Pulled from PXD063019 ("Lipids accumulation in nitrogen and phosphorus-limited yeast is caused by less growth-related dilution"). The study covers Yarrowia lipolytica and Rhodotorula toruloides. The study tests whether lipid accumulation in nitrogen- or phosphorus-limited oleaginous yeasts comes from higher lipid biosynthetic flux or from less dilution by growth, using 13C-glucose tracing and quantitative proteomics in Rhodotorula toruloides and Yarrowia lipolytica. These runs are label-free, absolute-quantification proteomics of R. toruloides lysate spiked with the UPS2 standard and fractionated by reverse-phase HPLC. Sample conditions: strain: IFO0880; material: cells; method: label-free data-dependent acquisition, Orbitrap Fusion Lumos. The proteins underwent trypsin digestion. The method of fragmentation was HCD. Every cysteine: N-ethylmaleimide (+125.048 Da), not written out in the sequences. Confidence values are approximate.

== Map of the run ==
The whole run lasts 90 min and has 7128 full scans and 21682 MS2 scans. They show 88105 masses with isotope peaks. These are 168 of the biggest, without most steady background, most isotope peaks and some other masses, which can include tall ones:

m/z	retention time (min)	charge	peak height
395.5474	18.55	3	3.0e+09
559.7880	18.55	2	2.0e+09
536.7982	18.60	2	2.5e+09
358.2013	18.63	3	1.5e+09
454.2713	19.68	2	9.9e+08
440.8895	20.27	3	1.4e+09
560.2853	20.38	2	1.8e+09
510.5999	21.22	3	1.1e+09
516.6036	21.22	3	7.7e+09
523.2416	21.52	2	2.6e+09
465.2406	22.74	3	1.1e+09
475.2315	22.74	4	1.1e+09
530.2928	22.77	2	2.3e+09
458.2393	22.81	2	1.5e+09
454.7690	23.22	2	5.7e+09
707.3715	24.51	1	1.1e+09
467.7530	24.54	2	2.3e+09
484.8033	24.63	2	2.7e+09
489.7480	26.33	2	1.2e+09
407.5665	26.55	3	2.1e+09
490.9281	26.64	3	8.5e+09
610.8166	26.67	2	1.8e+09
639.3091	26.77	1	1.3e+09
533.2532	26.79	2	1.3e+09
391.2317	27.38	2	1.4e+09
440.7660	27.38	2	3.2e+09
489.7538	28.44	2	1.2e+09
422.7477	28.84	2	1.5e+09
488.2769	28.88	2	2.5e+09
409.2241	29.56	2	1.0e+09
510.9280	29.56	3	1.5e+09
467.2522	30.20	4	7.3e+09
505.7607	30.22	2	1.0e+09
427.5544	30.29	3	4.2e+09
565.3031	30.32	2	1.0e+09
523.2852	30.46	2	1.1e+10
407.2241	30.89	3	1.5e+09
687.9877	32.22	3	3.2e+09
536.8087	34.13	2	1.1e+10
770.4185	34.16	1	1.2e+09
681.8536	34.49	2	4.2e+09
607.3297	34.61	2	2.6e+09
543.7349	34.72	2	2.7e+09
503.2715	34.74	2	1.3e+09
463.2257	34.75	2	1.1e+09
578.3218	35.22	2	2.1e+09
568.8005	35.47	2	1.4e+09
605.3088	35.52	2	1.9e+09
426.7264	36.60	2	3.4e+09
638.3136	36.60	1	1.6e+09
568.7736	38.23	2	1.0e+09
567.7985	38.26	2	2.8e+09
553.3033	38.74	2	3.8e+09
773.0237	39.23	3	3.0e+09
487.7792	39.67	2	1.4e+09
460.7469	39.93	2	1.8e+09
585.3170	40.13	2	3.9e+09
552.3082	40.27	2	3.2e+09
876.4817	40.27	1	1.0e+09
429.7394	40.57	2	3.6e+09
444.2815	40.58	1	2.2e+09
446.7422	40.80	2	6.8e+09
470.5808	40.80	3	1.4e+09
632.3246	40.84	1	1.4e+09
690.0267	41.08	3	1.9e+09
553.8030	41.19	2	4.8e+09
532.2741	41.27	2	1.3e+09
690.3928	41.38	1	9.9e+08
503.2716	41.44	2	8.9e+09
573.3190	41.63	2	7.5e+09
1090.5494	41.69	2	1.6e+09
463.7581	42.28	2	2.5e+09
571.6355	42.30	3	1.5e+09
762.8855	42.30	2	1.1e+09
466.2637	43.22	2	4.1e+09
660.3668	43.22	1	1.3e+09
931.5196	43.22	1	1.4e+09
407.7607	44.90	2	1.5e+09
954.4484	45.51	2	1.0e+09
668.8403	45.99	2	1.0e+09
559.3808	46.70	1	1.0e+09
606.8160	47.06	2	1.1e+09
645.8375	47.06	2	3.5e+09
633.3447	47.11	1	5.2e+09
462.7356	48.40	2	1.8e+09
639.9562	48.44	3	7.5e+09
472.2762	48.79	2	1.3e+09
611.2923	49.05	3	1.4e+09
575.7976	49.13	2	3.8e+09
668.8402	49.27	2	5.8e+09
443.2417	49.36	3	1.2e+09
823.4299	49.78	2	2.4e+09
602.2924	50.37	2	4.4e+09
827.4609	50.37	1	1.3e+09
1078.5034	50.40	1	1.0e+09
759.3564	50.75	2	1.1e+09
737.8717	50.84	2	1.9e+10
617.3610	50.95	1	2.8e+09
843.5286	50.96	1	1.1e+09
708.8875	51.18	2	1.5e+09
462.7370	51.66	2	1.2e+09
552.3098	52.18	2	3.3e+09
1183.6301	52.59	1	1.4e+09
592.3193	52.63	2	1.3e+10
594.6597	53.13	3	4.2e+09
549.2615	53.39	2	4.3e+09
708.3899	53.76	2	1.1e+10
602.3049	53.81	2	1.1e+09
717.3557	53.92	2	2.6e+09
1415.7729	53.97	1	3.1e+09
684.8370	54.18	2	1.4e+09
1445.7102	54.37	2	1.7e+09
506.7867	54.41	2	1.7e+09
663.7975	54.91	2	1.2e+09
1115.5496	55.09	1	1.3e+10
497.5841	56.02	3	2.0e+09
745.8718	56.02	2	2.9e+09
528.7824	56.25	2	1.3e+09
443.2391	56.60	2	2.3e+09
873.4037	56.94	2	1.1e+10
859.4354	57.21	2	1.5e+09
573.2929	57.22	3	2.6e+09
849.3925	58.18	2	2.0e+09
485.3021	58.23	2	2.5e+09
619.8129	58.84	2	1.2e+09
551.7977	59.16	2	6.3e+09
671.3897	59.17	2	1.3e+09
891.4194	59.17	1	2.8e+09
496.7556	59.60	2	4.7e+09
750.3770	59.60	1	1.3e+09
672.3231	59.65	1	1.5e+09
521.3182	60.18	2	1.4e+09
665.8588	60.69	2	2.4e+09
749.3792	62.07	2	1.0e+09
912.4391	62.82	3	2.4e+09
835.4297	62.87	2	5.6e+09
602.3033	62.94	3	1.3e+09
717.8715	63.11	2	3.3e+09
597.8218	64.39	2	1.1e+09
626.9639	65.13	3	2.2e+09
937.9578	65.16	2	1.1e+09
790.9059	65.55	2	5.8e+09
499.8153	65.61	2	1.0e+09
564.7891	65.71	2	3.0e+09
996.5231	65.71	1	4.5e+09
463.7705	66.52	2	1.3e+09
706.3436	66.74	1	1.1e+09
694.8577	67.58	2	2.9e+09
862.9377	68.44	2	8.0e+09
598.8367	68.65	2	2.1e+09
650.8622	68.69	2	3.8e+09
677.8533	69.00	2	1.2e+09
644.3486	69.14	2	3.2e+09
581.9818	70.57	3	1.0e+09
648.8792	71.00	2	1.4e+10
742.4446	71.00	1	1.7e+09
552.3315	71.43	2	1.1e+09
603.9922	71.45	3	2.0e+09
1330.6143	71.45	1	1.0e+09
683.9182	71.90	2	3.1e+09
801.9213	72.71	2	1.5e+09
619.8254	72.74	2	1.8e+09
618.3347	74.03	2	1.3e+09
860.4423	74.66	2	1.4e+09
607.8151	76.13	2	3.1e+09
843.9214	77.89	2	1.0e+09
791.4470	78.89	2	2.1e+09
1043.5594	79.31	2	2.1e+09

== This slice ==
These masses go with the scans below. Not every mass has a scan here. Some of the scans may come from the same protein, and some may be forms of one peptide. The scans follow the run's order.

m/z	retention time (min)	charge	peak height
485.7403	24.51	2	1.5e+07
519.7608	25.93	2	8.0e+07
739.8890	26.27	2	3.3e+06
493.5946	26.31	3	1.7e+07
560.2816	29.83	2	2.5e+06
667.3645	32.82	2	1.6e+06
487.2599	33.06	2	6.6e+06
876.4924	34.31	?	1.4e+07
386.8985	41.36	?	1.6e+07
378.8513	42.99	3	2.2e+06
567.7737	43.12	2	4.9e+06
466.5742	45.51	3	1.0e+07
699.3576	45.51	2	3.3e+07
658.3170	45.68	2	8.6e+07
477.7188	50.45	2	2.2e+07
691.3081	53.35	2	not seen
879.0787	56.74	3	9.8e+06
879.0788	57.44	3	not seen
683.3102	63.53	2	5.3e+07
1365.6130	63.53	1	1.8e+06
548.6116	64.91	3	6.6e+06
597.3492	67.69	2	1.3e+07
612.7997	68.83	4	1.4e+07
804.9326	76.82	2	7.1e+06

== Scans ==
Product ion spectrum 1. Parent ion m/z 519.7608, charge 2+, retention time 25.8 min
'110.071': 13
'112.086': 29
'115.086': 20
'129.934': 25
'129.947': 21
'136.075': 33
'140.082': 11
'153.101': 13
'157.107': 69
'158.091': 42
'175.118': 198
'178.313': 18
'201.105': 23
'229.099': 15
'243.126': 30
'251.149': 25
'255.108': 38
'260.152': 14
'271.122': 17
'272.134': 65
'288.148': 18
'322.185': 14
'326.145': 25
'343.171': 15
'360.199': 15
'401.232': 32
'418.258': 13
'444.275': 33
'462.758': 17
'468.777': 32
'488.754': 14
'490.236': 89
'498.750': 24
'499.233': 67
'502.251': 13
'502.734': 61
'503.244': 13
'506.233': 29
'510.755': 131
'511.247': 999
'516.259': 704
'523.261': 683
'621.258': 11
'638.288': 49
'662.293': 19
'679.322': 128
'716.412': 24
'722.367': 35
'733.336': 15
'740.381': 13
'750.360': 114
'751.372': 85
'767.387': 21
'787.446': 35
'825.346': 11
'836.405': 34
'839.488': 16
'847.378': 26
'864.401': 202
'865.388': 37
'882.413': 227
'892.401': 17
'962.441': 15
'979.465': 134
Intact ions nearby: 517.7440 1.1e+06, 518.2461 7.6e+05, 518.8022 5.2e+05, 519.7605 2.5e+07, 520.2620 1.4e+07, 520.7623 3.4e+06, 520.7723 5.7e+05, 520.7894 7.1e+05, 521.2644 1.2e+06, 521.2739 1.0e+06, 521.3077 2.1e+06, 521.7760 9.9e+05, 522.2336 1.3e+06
Peak assignments:
175.118: y(1) +R
360.199: y(3) +AN
523.261: y(4) +Y
638.288: y(5) +D
751.372: y(6) +L
882.413: y(7) +M
288.148: b(2) +RM
401.232: b(3) +L
516.259: b(4) +D
679.322: b(5) +Y
750.360: b(6) +A
864.401: b(7) +N
157.107: y(1)-H2O
158.091: y(1)-NH3
272.134: y(2)-NH3
343.171: y(3)-NH3
506.233: y(4)-NH3
621.258: y(5)-NH3
865.388: y(7)-NH3
271.122: b(2)-NH3
499.233: b(4)-NH3
662.293: b(5)-NH3
733.336: b(6)-NH3
847.378: b(7)-NH3
260.152: a(2)
722.367: a(6)
836.405: a(7)
510.755: p-H2O++
511.247: p-NH3++
112.086: imm R-NH3
136.075: imm Y
What it could be:
1. RMLDYANR	0.99
Source protein: Eukaryotic translation initiation factor 3 subunit C (NIP1, A0A2T0AEI7)

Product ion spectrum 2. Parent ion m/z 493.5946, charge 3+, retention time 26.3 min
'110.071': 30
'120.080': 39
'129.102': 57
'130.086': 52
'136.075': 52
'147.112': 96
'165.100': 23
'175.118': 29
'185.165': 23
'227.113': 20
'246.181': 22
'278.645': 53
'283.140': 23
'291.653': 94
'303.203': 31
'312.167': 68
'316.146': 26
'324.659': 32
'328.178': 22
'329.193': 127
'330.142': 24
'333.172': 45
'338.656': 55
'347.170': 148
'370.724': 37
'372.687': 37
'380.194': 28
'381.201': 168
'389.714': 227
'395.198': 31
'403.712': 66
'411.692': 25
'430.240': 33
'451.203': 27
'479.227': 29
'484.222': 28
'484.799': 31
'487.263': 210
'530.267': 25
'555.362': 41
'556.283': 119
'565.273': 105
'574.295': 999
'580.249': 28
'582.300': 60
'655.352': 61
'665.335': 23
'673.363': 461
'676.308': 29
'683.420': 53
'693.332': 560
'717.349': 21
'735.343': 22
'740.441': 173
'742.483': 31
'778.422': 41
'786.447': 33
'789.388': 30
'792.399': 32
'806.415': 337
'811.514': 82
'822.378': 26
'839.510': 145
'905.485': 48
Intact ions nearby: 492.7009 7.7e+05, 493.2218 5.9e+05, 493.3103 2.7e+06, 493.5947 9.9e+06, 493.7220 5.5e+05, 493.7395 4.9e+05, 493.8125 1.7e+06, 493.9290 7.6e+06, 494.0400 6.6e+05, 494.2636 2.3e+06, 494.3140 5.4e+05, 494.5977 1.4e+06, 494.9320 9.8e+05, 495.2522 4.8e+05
Peak assignments:
175.118: y(1) +R
329.193: y(3) +PG
165.100: y(3)++
430.240: y(4) +T
487.263: y(5) +G
574.295: y(6) +S
673.363: y(7) +V
786.447: y(8) +I
380.194: b(3) +LEH
565.273: b(5) +GQ
283.140: b(5)++
693.332: b(6) +Q
347.170: b(6)++
806.415: b(7) +I
403.712: b(7)++
905.485: b(8) +V
312.167: y(3)-NH3
556.283: y(6)-H2O
278.645: y(6)-H2O++
655.352: y(7)-H2O
328.178: y(7)-H2O++
676.308: b(6)-NH3
338.656: b(6)-NH3++
789.388: b(7)-NH3
395.198: b(7)-NH3++
665.335: a(6)
778.422: a(7)
451.203: internal HGQQ
110.071: imm H
What it could be:
1. LEHGQQIVSGTPGR	0.99
Source protein: RNA helicase (RHTO0S_07e08218g, A0A061B629)

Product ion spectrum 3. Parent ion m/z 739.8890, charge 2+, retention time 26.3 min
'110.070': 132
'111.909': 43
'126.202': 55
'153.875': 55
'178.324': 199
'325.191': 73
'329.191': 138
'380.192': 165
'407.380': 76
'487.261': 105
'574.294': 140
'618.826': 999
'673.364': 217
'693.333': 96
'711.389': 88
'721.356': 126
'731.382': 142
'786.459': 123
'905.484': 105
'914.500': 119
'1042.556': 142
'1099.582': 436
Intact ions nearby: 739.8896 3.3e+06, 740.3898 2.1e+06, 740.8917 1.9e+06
The same neutral mass as scan 2, at another charge and at about the same time. Shared peaks include that scan's b(3), b(6), b(8), y(3), y(5), y(6), y(7) and y(8).
Peak assignments:
329.191: y(3) +PGR
487.261: y(5) +GT
574.294: y(6) +S
673.364: y(7) +V
786.459: y(8) +I
914.500: y(9) +Q
1042.556: y(10) +Q
1099.582: y(11) +G
618.826: y(12)++ +H
380.192: b(3) +LEH
693.333: b(6) +GQQ
905.484: b(8) +IV
731.382: p-NH3++
110.070: imm H
What it could be:
1. LEHGQQIVSGTPGR	0.99
Source protein: RNA helicase (RHTO0S_07e08218g, A0A061B629)

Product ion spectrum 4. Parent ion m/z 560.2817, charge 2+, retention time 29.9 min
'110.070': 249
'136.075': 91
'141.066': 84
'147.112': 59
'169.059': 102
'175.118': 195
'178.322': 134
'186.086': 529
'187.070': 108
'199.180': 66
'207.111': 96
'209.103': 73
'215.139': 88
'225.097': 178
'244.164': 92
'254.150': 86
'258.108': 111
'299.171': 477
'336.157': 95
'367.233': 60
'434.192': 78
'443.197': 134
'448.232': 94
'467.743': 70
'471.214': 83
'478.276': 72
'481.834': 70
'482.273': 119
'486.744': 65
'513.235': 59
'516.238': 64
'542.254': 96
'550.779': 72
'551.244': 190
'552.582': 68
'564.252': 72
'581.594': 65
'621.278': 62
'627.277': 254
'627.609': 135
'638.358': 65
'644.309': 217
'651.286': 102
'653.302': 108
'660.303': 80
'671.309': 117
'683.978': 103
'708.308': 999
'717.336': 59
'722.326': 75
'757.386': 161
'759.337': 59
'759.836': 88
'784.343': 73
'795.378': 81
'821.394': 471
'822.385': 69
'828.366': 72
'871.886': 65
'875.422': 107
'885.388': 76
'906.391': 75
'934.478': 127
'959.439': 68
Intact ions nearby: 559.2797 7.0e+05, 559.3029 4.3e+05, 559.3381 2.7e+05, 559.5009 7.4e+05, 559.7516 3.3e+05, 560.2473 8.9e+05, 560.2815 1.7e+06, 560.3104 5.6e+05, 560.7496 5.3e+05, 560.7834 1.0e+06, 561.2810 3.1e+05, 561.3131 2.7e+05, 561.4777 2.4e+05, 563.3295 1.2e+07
Peak assignments:
175.118: y(1) +R
564.252: y(5)
651.286: y(6) +S
708.308: y(7) +G
821.394: y(8) +L
934.478: y(9) +L
467.743: y(9)++
186.086: b(2) +AN
299.171: b(3) +L
644.309: y(7)-CH4SO
169.059: b(2)-NH3
What it could be:
1. ANLLGSM[Oxidation]NGAR	0.99
Source protein: BY PROTMAP: gi|472585335|gb|EMS22889.1| CCR4-NOT transcription complex subunit 2 [Rhodosporidium toruloides NP11] gi|647399555|emb|CDR44413.1| RHTO0S09e03906g1_1 [Rhodosporidium toruloides] (FGENESH: predicted gene_11.184, A0A0K3CM99)

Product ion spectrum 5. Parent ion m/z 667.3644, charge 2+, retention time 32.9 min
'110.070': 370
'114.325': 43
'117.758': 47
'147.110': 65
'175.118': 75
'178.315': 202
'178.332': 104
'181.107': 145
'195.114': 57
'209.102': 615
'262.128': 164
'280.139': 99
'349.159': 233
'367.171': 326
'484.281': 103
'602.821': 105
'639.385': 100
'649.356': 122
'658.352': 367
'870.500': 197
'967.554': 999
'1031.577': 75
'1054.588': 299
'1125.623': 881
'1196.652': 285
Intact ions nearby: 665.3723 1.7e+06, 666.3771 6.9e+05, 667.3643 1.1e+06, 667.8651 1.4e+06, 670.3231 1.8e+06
Peak assignments:
175.118: y(1) +R
870.500: y(8)
967.554: y(9) +P
484.281: y(9)++
1054.588: y(10) +S
1125.623: y(11) +A
1196.652: y(12) +A
209.102: b(2) +HA
280.139: b(3) +A
367.171: b(4) +S
262.128: b(3)-H2O
349.159: b(4)-H2O
181.107: a(2)
658.352: p-H2O++
195.114: internal PP
110.070: imm H
What it could be:
1. HAASPPPLSTTVR	0.99
Source protein: vesicle-fusing ATPase (Rt10032_c07g3090, A0A511KFC3)

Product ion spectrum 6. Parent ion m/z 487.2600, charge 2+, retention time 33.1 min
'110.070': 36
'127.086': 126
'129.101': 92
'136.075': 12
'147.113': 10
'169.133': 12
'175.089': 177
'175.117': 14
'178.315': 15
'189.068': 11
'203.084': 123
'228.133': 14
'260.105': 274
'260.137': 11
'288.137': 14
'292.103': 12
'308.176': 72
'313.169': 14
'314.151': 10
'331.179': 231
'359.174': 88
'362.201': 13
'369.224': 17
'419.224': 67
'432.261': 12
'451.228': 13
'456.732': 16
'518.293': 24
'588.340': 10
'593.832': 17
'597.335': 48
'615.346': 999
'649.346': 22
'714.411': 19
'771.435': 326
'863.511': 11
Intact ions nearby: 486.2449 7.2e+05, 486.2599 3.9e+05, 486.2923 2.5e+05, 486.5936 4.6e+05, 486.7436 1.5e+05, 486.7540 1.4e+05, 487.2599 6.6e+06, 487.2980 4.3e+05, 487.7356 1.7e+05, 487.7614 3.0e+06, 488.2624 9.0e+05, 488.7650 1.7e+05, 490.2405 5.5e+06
Peak assignments:
147.113: y(1) +K
362.201: y(4) +GGT
419.224: y(5) +G
518.293: y(6) +V
615.346: y(7) +P
308.176: y(7)++
714.411: y(8) +V
771.435: y(9) +G
203.084: b(2) +AM
260.105: b(3) +G
359.174: b(4) +V
129.101: y(1)-H2O
597.335: y(7)-H2O
175.089: a(2)
331.179: a(4)
189.068: internal MG
288.137: internal MGV
What it could be:
1. AMGVPVGGGTK	0.99
Source protein: vesicle-fusing ATPase (Rt10032_c07g3090, A0A511KFC3)

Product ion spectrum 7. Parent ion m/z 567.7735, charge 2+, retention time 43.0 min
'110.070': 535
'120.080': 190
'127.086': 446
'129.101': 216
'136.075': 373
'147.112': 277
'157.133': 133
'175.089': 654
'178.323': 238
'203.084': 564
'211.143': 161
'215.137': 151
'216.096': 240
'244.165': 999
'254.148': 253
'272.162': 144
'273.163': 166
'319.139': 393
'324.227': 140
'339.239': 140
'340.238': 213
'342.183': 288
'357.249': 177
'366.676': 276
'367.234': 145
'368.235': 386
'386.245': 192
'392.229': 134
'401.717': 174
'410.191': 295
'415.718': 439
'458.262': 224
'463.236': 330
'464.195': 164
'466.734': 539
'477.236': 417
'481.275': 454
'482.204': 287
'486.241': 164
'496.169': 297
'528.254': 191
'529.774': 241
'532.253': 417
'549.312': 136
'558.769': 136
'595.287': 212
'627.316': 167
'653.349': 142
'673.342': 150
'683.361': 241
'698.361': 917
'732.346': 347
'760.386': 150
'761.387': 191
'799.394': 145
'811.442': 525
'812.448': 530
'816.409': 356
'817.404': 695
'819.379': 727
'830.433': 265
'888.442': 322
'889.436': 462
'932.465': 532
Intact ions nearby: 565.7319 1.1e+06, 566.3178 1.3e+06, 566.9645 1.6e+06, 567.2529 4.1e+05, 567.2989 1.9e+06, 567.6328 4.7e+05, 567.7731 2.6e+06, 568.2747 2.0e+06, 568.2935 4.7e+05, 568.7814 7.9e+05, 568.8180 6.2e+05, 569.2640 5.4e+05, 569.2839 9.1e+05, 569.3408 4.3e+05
Peak assignments:
319.139: y(2) +HY
482.204: y(3) +Y
595.287: y(4) +I
732.346: y(5) +H
366.676: y(5)++
819.379: y(6) +S
410.191: y(6)++
932.465: y(7) +L
466.734: y(7)++
532.253: y(8)++ +M
203.084: b(2) +AM
653.349: b(6)
816.409: b(7) +Y
477.236: b(8)++ +H
464.195: y(3)-H2O
175.089: a(2)
558.769: p-H2O++
110.070: imm H
136.075: imm Y
What it could be:
1. AMLSHIYHY	0.99
Source protein: Eukaryotic translation initiation factor 3 subunit C (NIP1, A0A2T0AEI7)

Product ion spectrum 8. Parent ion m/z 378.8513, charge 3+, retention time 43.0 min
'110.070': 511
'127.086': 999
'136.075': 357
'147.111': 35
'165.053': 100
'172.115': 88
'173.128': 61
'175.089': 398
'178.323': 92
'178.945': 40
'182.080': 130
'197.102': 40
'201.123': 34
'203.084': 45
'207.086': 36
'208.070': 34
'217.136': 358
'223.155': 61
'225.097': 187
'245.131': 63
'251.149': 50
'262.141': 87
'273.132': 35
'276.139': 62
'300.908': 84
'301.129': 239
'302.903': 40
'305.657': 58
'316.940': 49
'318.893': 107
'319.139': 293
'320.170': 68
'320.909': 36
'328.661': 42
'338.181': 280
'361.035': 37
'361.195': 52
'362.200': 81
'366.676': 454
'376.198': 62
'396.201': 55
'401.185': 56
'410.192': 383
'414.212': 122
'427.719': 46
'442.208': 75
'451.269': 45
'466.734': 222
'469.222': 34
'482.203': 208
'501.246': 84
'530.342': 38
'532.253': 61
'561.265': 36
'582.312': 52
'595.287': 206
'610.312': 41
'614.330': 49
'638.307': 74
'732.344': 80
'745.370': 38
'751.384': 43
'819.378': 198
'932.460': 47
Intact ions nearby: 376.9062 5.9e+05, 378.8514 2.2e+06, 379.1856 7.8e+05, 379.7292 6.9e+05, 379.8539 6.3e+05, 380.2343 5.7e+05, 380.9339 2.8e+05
The same neutral mass as scan 7, at another charge and at about the same time. Shared peaks include scan 7's y(4), y(5), y(5)++, y(6), y(6)++, y(7), y(7)++ and y(8)++.
Peak assignments:
182.080: y(1) +Y
319.139: y(2) +H
482.203: y(3) +Y
595.287: y(4) +I
732.344: y(5) +H
366.676: y(5)++
819.378: y(6) +S
410.192: y(6)++
932.460: y(7) +L
466.734: y(7)++
532.253: y(8)++ +M
203.084: b(2) +AM
301.129: y(2)-H2O
401.185: y(6)-H2O++
175.089: a(2)
173.128: internal LS-CO
197.102: internal SH-CO
201.123: internal LS
207.086: internal SH-H2O
217.136: internal ML-CO
223.155: internal HI-CO
225.097: internal SH
245.131: internal ML
251.149: internal HI
320.170: internal LSH-H2O
338.181: internal LSH
414.212: internal HIY
451.269: internal LSHI
469.222: internal MLSH
501.246: internal SHIY
110.070: imm H
136.075: imm Y
What it could be:
1. AMLSHIYHY	0.99
Source protein: Eukaryotic translation initiation factor 3 subunit C (NIP1, A0A2T0AEI7)

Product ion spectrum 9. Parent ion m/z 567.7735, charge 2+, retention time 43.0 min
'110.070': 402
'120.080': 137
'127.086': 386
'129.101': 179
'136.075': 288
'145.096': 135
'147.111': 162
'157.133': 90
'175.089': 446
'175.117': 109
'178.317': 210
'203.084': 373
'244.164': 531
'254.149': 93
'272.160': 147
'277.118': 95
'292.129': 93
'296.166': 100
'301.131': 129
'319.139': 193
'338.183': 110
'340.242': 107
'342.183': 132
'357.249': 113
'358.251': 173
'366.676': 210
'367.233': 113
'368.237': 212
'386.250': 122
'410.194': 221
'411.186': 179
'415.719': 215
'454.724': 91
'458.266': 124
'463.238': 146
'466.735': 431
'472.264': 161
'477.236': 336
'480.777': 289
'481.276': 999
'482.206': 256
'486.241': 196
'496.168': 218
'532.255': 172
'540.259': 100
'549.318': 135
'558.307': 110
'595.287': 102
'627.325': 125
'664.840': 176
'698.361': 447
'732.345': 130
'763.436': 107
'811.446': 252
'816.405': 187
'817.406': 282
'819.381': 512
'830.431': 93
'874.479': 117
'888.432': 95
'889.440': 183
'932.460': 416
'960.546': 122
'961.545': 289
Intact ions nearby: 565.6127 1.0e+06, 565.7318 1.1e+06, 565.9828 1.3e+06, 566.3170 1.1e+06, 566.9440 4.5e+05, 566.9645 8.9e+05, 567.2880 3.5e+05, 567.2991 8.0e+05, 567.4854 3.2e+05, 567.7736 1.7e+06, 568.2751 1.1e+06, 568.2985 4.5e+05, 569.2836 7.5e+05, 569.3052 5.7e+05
The same precursor as scan 7 and at about the same time. Recurring here: that scan's y(4), y(5), y(5)++, y(6), y(6)++, y(7), y(7)++ and y(8)++.
Peak assignments:
319.139: y(2) +HY
482.206: y(3) +Y
595.287: y(4) +I
732.345: y(5) +H
366.676: y(5)++
819.381: y(6) +S
410.194: y(6)++
932.460: y(7) +L
466.735: y(7)++
532.255: y(8)++ +M
203.084: b(2) +AM
540.259: b(5) +LSH
816.405: b(7) +IY
477.236: b(8)++ +H
301.131: y(2)-H2O
175.089: a(2)
338.183: internal LSH
110.070: imm H
136.075: imm Y
What it could be:
1. AMLSHIYHY	0.99
Source protein: Eukaryotic translation initiation factor 3 subunit C (NIP1, A0A2T0AEI7)

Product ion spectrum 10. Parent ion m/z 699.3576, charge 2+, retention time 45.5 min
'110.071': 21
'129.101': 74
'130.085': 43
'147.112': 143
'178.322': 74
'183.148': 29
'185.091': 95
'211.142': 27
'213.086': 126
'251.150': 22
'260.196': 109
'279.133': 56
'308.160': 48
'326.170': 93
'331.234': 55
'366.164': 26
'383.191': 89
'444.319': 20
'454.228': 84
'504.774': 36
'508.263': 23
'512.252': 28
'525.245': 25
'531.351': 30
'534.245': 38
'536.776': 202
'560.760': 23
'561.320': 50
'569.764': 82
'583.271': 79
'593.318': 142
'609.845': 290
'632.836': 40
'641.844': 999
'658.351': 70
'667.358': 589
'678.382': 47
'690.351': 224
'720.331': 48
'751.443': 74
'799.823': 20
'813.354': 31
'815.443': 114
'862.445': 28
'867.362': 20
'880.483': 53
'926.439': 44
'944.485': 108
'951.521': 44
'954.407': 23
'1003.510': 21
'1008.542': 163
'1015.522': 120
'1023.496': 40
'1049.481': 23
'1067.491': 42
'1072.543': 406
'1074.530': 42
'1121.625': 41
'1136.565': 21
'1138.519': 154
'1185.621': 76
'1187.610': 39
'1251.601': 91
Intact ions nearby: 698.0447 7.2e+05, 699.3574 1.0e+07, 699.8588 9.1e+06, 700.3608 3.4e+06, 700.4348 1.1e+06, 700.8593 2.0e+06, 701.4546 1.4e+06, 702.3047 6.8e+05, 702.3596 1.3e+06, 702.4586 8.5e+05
Peak assignments:
147.112: y(1) +K
260.196: y(2) +L
331.234: y(3) +A
444.319: y(4) +L
531.351: y(5) +S
678.382: y(6) +M[Oxidation]
815.443: y(7) +H
944.485: y(8) +E
1015.522: y(9) +A
508.263: y(9)++
1072.543: y(10) +G
536.776: y(10)++
1185.621: y(11) +L
593.318: y(11)++
641.844: y(12)++ +P
213.086: b(2) +DP
326.170: b(3) +L
383.191: b(4) +G
454.228: b(5) +A
583.271: b(6) +E
720.331: b(7) +H
867.362: b(8) +M[Oxidation]
954.407: b(9) +S
1067.491: b(10) +L
534.245: b(10)++
1138.519: b(11) +A
569.764: b(11)++
1251.601: b(12) +L
129.101: y(1)-H2O
130.085: y(1)-NH3
751.443: y(7)-CH4SO
880.483: y(8)-CH4SO
951.521: y(9)-CH4SO
1008.542: y(10)-CH4SO
504.774: y(10)-CH4SO++
1121.625: y(11)-CH4SO
561.320: y(11)-CH4SO++
609.845: y(12)-CH4SO++
632.836: y(12)-H2O++
308.160: b(3)-H2O
1049.481: b(10)-H2O
525.245: b(10)-H2O++
560.760: b(11)-H2O++
1187.610: b(12)-CH4SO
185.091: a(2)
667.358: p-CH4SO++
690.351: p-H2O++
183.148: internal PL-CO
211.142: internal PL
110.071: imm H
What it could be:
1. DPLGAEHM[Oxidation]SLALK	0.99
Source protein: Acetyltransferase (FGENESH: predicted gene_10.114, A0A0K3CQF1)

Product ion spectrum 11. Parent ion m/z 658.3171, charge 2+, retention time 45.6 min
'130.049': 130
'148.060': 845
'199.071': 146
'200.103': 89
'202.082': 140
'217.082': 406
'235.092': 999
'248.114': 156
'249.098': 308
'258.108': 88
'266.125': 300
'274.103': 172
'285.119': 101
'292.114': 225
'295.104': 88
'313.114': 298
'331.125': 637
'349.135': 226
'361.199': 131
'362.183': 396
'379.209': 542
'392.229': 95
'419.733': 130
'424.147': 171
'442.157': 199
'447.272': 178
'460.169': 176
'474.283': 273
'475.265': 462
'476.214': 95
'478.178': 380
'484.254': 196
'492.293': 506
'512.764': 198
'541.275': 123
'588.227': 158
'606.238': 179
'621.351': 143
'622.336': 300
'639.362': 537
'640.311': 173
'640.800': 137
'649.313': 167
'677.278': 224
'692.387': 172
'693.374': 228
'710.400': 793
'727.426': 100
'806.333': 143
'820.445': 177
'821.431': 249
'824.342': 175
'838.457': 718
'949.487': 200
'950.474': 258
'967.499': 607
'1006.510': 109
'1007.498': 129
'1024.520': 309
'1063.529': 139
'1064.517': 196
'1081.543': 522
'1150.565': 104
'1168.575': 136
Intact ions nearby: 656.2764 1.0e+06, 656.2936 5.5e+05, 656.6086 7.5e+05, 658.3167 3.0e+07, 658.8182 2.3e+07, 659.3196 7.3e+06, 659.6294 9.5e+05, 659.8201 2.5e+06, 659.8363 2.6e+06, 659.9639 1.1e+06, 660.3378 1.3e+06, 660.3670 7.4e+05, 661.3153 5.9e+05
Peak assignments:
148.060: y(1) +E
235.092: y(2) +S
292.114: y(3) +G
349.135: y(4) +G
478.178: y(5) +E
606.238: y(6) +Q
677.278: y(7) +A
824.342: y(8) +F
266.125: b(2) +QH
379.209: b(3) +L
492.293: b(4) +I
639.362: b(5) +F
710.400: b(6) +A
838.457: b(7) +Q
419.733: b(7)++
967.499: b(8) +E
484.254: b(8)++
1024.520: b(9) +G
512.764: b(9)++
1081.543: b(10) +G
541.275: b(10)++
1168.575: b(11) +S
130.049: y(1)-H2O
217.082: y(2)-H2O
274.103: y(3)-H2O
331.125: y(4)-H2O
460.169: y(5)-H2O
588.227: y(6)-H2O
806.333: y(8)-H2O
248.114: b(2)-H2O
249.098: b(2)-NH3
361.199: b(3)-H2O
362.183: b(3)-NH3
474.283: b(4)-H2O
475.265: b(4)-NH3
621.351: b(5)-H2O
622.336: b(5)-NH3
692.387: b(6)-H2O
693.374: b(6)-NH3
820.445: b(7)-H2O
821.431: b(7)-NH3
949.487: b(8)-H2O
950.474: b(8)-NH3
1006.510: b(9)-H2O
1007.498: b(9)-NH3
1063.529: b(10)-H2O
1064.517: b(10)-NH3
1150.565: b(11)-H2O
649.313: p-H2O++
200.103: internal AQ
202.082: internal GGS
258.108: internal QE
476.214: internal FAQE
What it could be:
1. QHLIFAQEGGSE	0.99
Source protein: vesicle-fusing ATPase (Rt10032_c07g3090, A0A511KFC3)

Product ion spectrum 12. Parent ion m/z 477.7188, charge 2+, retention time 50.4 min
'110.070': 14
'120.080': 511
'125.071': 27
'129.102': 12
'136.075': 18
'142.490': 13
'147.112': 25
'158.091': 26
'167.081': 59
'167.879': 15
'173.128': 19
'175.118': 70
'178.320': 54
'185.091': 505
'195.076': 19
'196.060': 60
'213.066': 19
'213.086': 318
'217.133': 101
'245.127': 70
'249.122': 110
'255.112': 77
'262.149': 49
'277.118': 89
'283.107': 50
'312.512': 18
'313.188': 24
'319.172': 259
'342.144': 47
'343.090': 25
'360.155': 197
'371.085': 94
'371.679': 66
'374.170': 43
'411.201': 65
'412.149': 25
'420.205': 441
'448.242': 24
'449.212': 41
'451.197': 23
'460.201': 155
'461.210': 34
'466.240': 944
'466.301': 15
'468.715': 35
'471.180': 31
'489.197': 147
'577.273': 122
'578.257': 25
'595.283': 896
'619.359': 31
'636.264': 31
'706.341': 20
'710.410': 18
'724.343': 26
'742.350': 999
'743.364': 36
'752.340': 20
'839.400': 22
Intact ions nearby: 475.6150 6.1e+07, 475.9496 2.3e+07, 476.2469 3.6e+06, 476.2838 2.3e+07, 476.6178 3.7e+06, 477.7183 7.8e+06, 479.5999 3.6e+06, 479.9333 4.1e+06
Peak assignments:
175.118: y(1) +R
262.149: y(2) +S
319.172: y(3) +G
466.240: y(4) +F
595.283: y(5) +E
742.350: y(6) +F
371.679: y(6)++
839.400: y(7) +P
420.205: y(7)++
213.086: b(2) +DP
360.155: b(3) +F
489.197: b(4) +E
636.264: b(5) +F
158.091: y(1)-NH3
245.127: y(2)-NH3
449.212: y(4)-NH3
577.273: y(5)-H2O
578.257: y(5)-NH3
724.343: y(6)-H2O
411.201: y(7)-H2O++
195.076: b(2)-H2O
342.144: b(3)-H2O
185.091: a(2)
468.715: p-H2O++
249.122: internal FE-CO
277.118: internal FE
374.170: internal PFE
120.080: imm F
What it could be:
1. DPFEFGSR	0.99
Source protein: BY PROTMAP: gi|472584499|gb|EMS22093.1| carbohydrate esterase family 9 protein [Rhodosporidium toruloides NP11] gi|647395160|emb|CDR36380.1| RHTO0S02e01354g1_1 [Rhodosporidium toruloides] (FGENESH: predicted gene_17.117, A0A0K3CQY1)

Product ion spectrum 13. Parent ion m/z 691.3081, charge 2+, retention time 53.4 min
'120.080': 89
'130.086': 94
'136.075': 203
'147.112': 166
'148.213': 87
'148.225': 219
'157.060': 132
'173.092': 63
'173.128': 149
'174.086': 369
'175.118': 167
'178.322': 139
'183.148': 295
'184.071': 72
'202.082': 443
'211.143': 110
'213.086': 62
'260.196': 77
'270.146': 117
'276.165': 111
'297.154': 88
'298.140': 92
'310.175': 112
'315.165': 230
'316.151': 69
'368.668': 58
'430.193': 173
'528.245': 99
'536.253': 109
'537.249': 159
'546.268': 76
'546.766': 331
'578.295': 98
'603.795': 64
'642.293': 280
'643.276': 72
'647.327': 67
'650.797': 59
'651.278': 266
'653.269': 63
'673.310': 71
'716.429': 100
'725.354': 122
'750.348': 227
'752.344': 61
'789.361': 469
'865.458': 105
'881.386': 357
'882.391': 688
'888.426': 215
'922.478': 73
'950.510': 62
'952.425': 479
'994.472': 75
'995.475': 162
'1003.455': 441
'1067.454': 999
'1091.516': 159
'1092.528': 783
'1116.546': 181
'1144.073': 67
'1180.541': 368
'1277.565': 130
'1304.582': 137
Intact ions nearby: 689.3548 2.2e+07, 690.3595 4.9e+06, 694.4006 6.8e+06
Peak assignments:
147.112: y(1) +K
310.175: y(2) +Y
528.245: y(4) +M[Oxidation]A
642.293: y(5) +N
789.361: y(6) +F
952.425: y(7) +Y
1067.454: y(8) +D
1180.541: y(9) +L
202.082: b(2) +NS
315.165: b(3) +L
430.193: b(4) +D
130.086: y(1)-NH3
578.295: y(5)-CH4SO
888.426: y(7)-CH4SO
1003.455: y(8)-CH4SO
184.071: b(2)-H2O
297.154: b(3)-H2O
298.140: b(3)-NH3
174.086: a(2)
316.151: internal SLD
120.080: imm F
136.075: imm Y
What it could be:
1. NSLDYFNM[Oxidation]AYK	0.99
Source protein: vesicle-fusing ATPase (Rt10032_c07g3090, A0A511KFC3)

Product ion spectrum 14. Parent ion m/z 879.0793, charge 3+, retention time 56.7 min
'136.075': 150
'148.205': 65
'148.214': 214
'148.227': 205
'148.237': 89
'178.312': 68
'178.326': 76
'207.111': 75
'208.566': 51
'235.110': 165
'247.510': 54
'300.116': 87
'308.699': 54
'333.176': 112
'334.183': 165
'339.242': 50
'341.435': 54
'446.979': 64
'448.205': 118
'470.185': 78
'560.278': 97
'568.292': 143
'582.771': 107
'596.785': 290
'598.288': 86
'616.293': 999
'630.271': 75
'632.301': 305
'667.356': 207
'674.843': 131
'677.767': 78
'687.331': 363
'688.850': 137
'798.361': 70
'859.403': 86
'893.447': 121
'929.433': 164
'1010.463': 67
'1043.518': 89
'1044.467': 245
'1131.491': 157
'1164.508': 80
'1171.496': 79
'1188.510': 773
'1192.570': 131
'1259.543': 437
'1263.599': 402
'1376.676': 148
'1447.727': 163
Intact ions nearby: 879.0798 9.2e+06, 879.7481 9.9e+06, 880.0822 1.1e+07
Peak assignments:
333.176: y(3) +ADK
448.205: y(4) +D
616.293: y(6) +PA
687.331: y(7) +A
929.433: y(9) +NQ
1044.467: y(10) +D
1131.491: y(11) +S
1188.510: y(12) +G
1259.543: y(13) +A
630.271: y(13)++
235.110: b(2) +YA
568.292: b(5) +VPH
667.356: b(6) +V
334.183: b(6)++
893.447: b(8) +PE
1192.570: b(11) +PSD
596.785: b(11)++
1263.599: b(12) +A
632.301: b(12)++
1376.676: b(13) +L
688.850: b(13)++
1447.727: b(14) +A
1010.463: b(20)++
598.288: y(6)-H2O
798.361: y(8)-NH3
1171.496: y(12)-NH3
207.111: a(2)
470.185: internal PADAD
560.278: internal PHVPE
136.075: imm Y
What it could be:
1. YAVPHVPEPSDALAGSDNQAPADADK	0.99
Source protein: Ubiquitin carboxyl-terminal hydrolase (FGENESH: predicted gene_7.236, A0A0K3CHM8)

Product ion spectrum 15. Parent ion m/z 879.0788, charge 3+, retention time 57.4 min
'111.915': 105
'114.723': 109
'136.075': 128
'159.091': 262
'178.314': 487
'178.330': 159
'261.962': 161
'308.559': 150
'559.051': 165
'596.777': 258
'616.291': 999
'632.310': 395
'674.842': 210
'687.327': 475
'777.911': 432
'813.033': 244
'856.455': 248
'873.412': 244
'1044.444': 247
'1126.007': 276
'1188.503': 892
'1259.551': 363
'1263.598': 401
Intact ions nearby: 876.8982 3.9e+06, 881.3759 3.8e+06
Same precursor as scan 14. Shared peaks include scan 14's b(11)++, b(12), b(12)++, y(6), y(7), y(10), y(12) and y(13).
Peak assignments:
616.291: y(6)
687.327: y(7) +A
1044.444: y(10) +DNQ
1188.503: y(12) +GS
1259.551: y(13) +A
596.777: b(11)++
1263.598: b(12) +A
632.310: b(12)++
873.412: p-NH3+++
136.075: imm Y
What it could be:
1. YAVPHVPEPSDALAGSDNQAPADADK	0.90
Source protein: Ubiquitin carboxyl-terminal hydrolase (FGENESH: predicted gene_7.236, A0A0K3CHM8)

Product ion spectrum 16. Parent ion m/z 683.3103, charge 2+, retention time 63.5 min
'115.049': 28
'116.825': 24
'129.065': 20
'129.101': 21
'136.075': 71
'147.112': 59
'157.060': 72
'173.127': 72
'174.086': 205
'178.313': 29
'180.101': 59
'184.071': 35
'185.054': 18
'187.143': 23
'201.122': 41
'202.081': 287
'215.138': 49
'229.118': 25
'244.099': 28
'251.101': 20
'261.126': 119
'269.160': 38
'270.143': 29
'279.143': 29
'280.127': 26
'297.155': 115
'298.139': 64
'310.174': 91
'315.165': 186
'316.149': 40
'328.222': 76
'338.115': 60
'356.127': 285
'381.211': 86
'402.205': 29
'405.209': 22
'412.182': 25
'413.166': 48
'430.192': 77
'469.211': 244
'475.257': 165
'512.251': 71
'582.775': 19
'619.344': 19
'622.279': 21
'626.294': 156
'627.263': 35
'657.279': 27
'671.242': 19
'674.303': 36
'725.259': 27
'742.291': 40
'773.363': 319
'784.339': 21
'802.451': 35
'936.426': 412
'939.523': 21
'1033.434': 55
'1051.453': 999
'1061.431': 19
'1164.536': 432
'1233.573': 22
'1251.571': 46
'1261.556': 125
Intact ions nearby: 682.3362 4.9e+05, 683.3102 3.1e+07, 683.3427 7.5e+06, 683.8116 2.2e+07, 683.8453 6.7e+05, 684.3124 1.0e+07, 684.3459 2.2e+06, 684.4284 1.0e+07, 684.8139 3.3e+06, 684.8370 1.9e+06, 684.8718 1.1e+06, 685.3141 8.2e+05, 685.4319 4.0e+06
Compared with scan 13, this peptide measures about 16.00 Da lighter. Shared peaks include that scan's b(2), b(3), b(4), y(1) and y(2). Shifted by that mass: that scan's y(4) to 512.251, y(5) to 626.294, y(6) to 773.363, y(7) to 936.426, y(8) to 1051.453.
Peak assignments:
147.112: y(1) +K
310.174: y(2) +Y
381.211: y(3) +A
512.251: y(4) +M
626.294: y(5) +N
773.363: y(6) +F
936.426: y(7) +Y
1051.453: y(8) +D
1164.536: y(9) +L
582.775: y(9)++
1251.571: y(10) +S
202.081: b(2) +NS
315.165: b(3) +L
430.192: b(4) +D
129.101: y(1)-H2O
1033.434: y(8)-H2O
184.071: b(2)-H2O
185.054: b(2)-NH3
297.155: b(3)-H2O
298.139: b(3)-NH3
412.182: b(4)-H2O
413.166: b(4)-NH3
174.086: a(2)
674.303: p-H2O++
173.127: internal SL-CO
201.122: internal SL
229.118: internal LD
316.149: internal SLD
136.075: imm Y
What it could be:
1. NSLDYFNMAYK	0.99
Source protein: vesicle-fusing ATPase (Rt10032_c07g3090, A0A511KFC3)

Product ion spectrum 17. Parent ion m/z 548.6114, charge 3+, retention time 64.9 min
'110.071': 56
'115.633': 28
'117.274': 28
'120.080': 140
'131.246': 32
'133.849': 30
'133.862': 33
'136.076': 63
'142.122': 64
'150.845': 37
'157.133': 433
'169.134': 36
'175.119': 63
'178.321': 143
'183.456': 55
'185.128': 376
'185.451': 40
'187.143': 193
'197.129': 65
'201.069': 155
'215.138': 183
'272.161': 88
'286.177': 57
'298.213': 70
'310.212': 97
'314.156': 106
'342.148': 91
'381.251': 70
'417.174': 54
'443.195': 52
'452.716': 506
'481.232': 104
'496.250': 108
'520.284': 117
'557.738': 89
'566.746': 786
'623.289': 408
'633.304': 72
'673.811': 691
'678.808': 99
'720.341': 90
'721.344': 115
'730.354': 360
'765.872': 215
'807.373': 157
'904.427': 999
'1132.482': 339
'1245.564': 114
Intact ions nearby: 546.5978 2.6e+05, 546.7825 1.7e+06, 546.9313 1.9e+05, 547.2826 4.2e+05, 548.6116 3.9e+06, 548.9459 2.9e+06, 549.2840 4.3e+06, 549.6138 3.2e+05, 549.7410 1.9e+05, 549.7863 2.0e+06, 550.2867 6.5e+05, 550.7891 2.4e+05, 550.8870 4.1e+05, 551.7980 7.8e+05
Peak assignments:
175.119: y(1) +R
496.250: y(4) +SSF
633.304: y(5) +H
720.341: y(6) +S
807.373: y(7) +S
904.427: y(8) +P
452.716: y(8)++
1132.482: y(9) +C
566.746: y(9)++
1245.564: y(10) +L
623.289: y(10)++
673.811: y(11)++ +T
730.354: y(12)++ +L
765.872: y(13)++ +A
185.128: b(2) +LA
298.213: b(3) +L
557.738: y(9)-H2O++
721.344: y(12)-H2O++
381.251: b(4)-H2O
157.133: a(2)
187.143: internal LT-CO
197.129: internal LT-H2O
215.138: internal LT
286.177: internal ALT
342.148: internal LC
443.195: internal TLC
110.071: imm H
120.080: imm F
What it could be:
1. LALTLCPSSHSSFR	0.99
Source protein: Acetyltransferase (FGENESH: predicted gene_10.114, A0A0K3CQF1)

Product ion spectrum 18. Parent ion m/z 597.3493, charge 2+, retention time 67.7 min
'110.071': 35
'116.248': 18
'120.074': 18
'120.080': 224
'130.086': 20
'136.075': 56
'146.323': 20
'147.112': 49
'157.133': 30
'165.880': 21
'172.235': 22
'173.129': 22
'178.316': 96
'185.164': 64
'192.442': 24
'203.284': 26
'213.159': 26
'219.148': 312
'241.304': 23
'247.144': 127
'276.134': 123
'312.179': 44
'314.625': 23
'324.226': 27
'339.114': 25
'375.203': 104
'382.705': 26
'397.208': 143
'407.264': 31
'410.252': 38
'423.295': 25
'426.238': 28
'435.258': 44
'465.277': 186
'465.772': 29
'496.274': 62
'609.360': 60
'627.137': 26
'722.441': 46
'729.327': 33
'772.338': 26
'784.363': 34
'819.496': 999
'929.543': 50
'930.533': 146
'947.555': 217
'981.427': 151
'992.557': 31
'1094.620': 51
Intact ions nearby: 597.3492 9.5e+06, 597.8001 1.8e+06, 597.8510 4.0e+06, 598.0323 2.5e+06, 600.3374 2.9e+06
Peak assignments:
147.112: y(1) +K
397.208: y(3) +SY
496.274: y(4) +V
609.360: y(5) +L
722.441: y(6) +L
819.496: y(7) +P
410.252: y(7)++
947.555: y(8) +Q
1094.620: y(9) +F
247.144: b(2) +VF
375.203: b(3) +Q
130.086: y(1)-NH3
929.543: y(8)-H2O
930.533: y(8)-NH3
465.277: y(8)-H2O++
465.772: y(8)-NH3++
219.148: a(2)
185.164: internal LV-CO
213.159: internal LV
276.134: internal FQ
324.226: internal PLL
423.295: internal PLLV
120.080: imm F
136.075: imm Y
What it could be:
1. VFQPLLVSYK	0.99
Source protein: RHTO0S08e04522g1_1 (RHTO0S_08e04522g, A0A061B749)

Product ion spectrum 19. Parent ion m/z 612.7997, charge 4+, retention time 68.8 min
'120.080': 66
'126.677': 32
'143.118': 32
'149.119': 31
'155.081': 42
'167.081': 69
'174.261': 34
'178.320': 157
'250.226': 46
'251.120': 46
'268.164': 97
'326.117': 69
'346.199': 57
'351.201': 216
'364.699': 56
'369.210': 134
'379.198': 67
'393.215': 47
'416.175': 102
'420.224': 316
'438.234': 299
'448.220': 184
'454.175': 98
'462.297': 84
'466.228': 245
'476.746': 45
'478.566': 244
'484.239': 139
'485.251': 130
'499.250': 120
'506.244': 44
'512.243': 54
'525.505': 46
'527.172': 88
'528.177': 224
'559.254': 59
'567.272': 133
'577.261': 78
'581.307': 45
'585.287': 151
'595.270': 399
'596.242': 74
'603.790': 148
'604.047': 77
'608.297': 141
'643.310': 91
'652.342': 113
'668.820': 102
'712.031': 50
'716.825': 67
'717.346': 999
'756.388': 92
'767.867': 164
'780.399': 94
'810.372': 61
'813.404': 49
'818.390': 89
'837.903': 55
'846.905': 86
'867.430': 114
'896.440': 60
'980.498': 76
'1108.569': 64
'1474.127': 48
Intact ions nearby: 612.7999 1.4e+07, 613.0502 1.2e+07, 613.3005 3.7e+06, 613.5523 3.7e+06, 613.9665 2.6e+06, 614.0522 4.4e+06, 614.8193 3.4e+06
Peak assignments:
581.307: y(4)
652.342: y(5) +A
780.399: y(6) +Q
867.430: y(7) +S
1108.569: y(9) +QL
668.820: y(10)++ +C
717.346: y(11)++ +P
478.566: y(11)+++
767.867: y(12)++ +T
512.243: y(12)+++
818.390: y(13)++ +T
846.905: y(14)++ +G
416.175: b(3) +MFH
643.310: b(5) +LN
756.388: b(6) +I
813.404: b(7) +G
837.903: y(14)-H2O++
896.440: b(8)-H2O
499.250: b(9)-H2O++
251.120: a(2)
608.297: p-H2O++++
326.117: internal PC
454.175: internal PCQ
120.080: imm F
What it could be:
1. MFHLNIGTTPCQLSQADYRK	0.99
Source protein: a variant or close relative of vesicle-fusing ATPase (Rt10032_c07g3090, A0A511KFC3)

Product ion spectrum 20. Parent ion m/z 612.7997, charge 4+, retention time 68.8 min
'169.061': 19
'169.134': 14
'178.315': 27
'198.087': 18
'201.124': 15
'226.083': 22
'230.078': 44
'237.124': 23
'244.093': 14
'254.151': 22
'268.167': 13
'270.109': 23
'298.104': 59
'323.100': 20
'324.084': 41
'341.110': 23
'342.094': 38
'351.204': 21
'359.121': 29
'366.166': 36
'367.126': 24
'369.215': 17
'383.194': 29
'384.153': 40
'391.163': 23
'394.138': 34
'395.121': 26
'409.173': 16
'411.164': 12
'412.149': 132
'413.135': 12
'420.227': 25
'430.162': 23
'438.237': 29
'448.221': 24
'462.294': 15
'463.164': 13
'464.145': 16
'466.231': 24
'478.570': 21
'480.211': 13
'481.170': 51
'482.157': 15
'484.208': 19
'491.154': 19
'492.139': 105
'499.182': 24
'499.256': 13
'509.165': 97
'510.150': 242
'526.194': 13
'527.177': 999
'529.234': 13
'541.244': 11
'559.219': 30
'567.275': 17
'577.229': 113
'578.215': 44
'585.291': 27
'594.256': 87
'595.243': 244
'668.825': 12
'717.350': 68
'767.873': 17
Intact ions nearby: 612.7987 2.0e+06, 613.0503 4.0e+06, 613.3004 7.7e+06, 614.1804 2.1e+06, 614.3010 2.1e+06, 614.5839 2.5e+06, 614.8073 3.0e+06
The same precursor as scan 19 and at about the same time. Recurring here: that scan's y(10)++, y(11)++, y(11)+++ and y(12)++.
Peak assignments:
668.825: y(10)++
717.350: y(11)++ +P
478.570: y(11)+++
767.873: y(12)++ +T
499.256: b(9)-H2O++
What it could be:
1. MFHLNIGTTPCQLSQADYRK	0.60
Source protein: a variant or close relative of vesicle-fusing ATPase (Rt10032_c07g3090, A0A511KFC3), if the peptide is right

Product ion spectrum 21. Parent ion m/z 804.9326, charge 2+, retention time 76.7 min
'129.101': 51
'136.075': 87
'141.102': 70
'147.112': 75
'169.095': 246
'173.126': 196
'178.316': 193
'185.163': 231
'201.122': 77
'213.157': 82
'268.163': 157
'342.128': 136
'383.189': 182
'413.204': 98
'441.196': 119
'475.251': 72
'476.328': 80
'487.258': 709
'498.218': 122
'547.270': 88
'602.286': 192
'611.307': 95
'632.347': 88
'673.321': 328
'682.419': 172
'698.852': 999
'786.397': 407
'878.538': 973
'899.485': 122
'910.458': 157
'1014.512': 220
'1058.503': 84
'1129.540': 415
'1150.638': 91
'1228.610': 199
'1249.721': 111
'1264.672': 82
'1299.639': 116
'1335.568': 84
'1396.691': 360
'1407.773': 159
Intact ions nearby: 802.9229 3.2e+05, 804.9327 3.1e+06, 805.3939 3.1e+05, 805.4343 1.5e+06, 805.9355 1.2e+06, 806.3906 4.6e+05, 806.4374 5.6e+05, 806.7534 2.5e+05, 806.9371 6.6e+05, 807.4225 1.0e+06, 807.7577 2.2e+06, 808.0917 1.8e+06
Peak assignments:
487.258: y(4)
602.286: y(5) +D
673.321: y(6) +A
786.397: y(7) +L
899.485: y(8) +L
1014.512: y(9) +D
1129.540: y(10) +D
1228.610: y(11) +V
1299.639: y(12) +A
1396.691: y(13) +P
698.852: y(13)++
213.157: b(2) +VL
185.163: a(2)
141.102: internal PA-CO
169.095: internal PA
268.163: internal PAV
383.189: internal PAVD
498.218: internal PAVDD
What it could be:
1. VLPAVDDLLADPTNR	0.99
Source protein: vesicle-fusing ATPase (Rt10032_c07g3090, A0A511KFC3)

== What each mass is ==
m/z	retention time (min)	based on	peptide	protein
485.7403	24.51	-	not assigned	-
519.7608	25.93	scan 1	RMLDYANR	NIP1
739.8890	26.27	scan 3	LEHGQQIVSGTPGR	RNA helicase (A0A061B629)
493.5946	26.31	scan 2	LEHGQQIVSGTPGR	RNA helicase (A0A061B629)
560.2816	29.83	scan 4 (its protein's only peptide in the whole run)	ANLLGSM[Oxidation]NGAR	BY PROTMAP: gi|472585335|gb|EMS22889.1| CCR4-NOT transcription complex subunit 2 [Rhodosporidium toruloides NP11] gi|647399555|emb|CDR44413.1| RHTO0S09e03906g1_1 [Rhodosporidium toruloides] (A0A0K3CM99) (rests on one peptide)
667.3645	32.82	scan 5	HAASPPPLSTTVR	vesicle-fusing ATPase (A0A511KFC3)
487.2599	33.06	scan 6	AMGVPVGGGTK	vesicle-fusing ATPase (A0A511KFC3)
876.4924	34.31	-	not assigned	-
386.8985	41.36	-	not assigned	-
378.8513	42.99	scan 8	AMLSHIYHY	NIP1
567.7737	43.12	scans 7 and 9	AMLSHIYHY	NIP1
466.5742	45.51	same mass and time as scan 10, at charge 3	DPLGAEHM[Oxidation]SLALK	Acetyltransferase (A0A0K3CQF1)
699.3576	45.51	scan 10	DPLGAEHM[Oxidation]SLALK	Acetyltransferase (A0A0K3CQF1)
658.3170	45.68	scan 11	QHLIFAQEGGSE	vesicle-fusing ATPase (A0A511KFC3)
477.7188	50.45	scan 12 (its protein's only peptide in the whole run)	DPFEFGSR	BY PROTMAP: gi|472584499|gb|EMS22093.1| carbohydrate esterase family 9 protein [Rhodosporidium toruloides NP11] gi|647395160|emb|CDR36380.1| RHTO0S02e01354g1_1 [Rhodosporidium toruloides] (A0A0K3CQY1) (rests on one peptide)
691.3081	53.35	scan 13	NSLDYFNM[Oxidation]AYK	vesicle-fusing ATPase (A0A511KFC3)
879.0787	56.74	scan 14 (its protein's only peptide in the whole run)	YAVPHVPEPSDALAGSDNQAPADADK	Ubiquitin carboxyl-terminal hydrolase (A0A0K3CHM8) (rests on one peptide)
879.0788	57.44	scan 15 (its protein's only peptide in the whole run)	YAVPHVPEPSDALAGSDNQAPADADK	Ubiquitin carboxyl-terminal hydrolase (A0A0K3CHM8) (rests on one peptide)
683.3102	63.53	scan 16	NSLDYFNMAYK	vesicle-fusing ATPase (A0A511KFC3)
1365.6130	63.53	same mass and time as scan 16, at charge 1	NSLDYFNMAYK	vesicle-fusing ATPase (A0A511KFC3)
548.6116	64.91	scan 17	LALTLCPSSHSSFR	Acetyltransferase (A0A0K3CQF1)
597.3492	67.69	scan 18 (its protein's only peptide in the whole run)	VFQPLLVSYK	RHTO0S08e04522g1_1 (A0A061B749) (rests on one peptide)
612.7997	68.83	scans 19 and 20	MFHLNIGTTPCQLSQADYRK	a variant or close relative of vesicle-fusing ATPase (A0A511KFC3)
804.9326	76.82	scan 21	VLPAVDDLLADPTNR	vesicle-fusing ATPase (A0A511KFC3)

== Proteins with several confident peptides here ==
- Scans 1, 7, 8 and 9: 2 peptides of Eukaryotic translation initiation factor 3 subunit C (NIP1, A0A2T0AEI7). These scans cover residues 453-461 and 604-611 of its 834 residues.
- Scans 5, 6, 11, 13, 16, 19 and 21: 6 peptides of vesicle-fusing ATPase (Rt10032_c07g3090, A0A511KFC3) or of its close relatives. Scan 20 may belong here too.
- Scans 10 and 17: 2 peptides of Acetyltransferase (FGENESH: predicted gene_10.114, A0A0K3CQF1). These scans cover residues 332-345 and 723-735 of its 948 residues.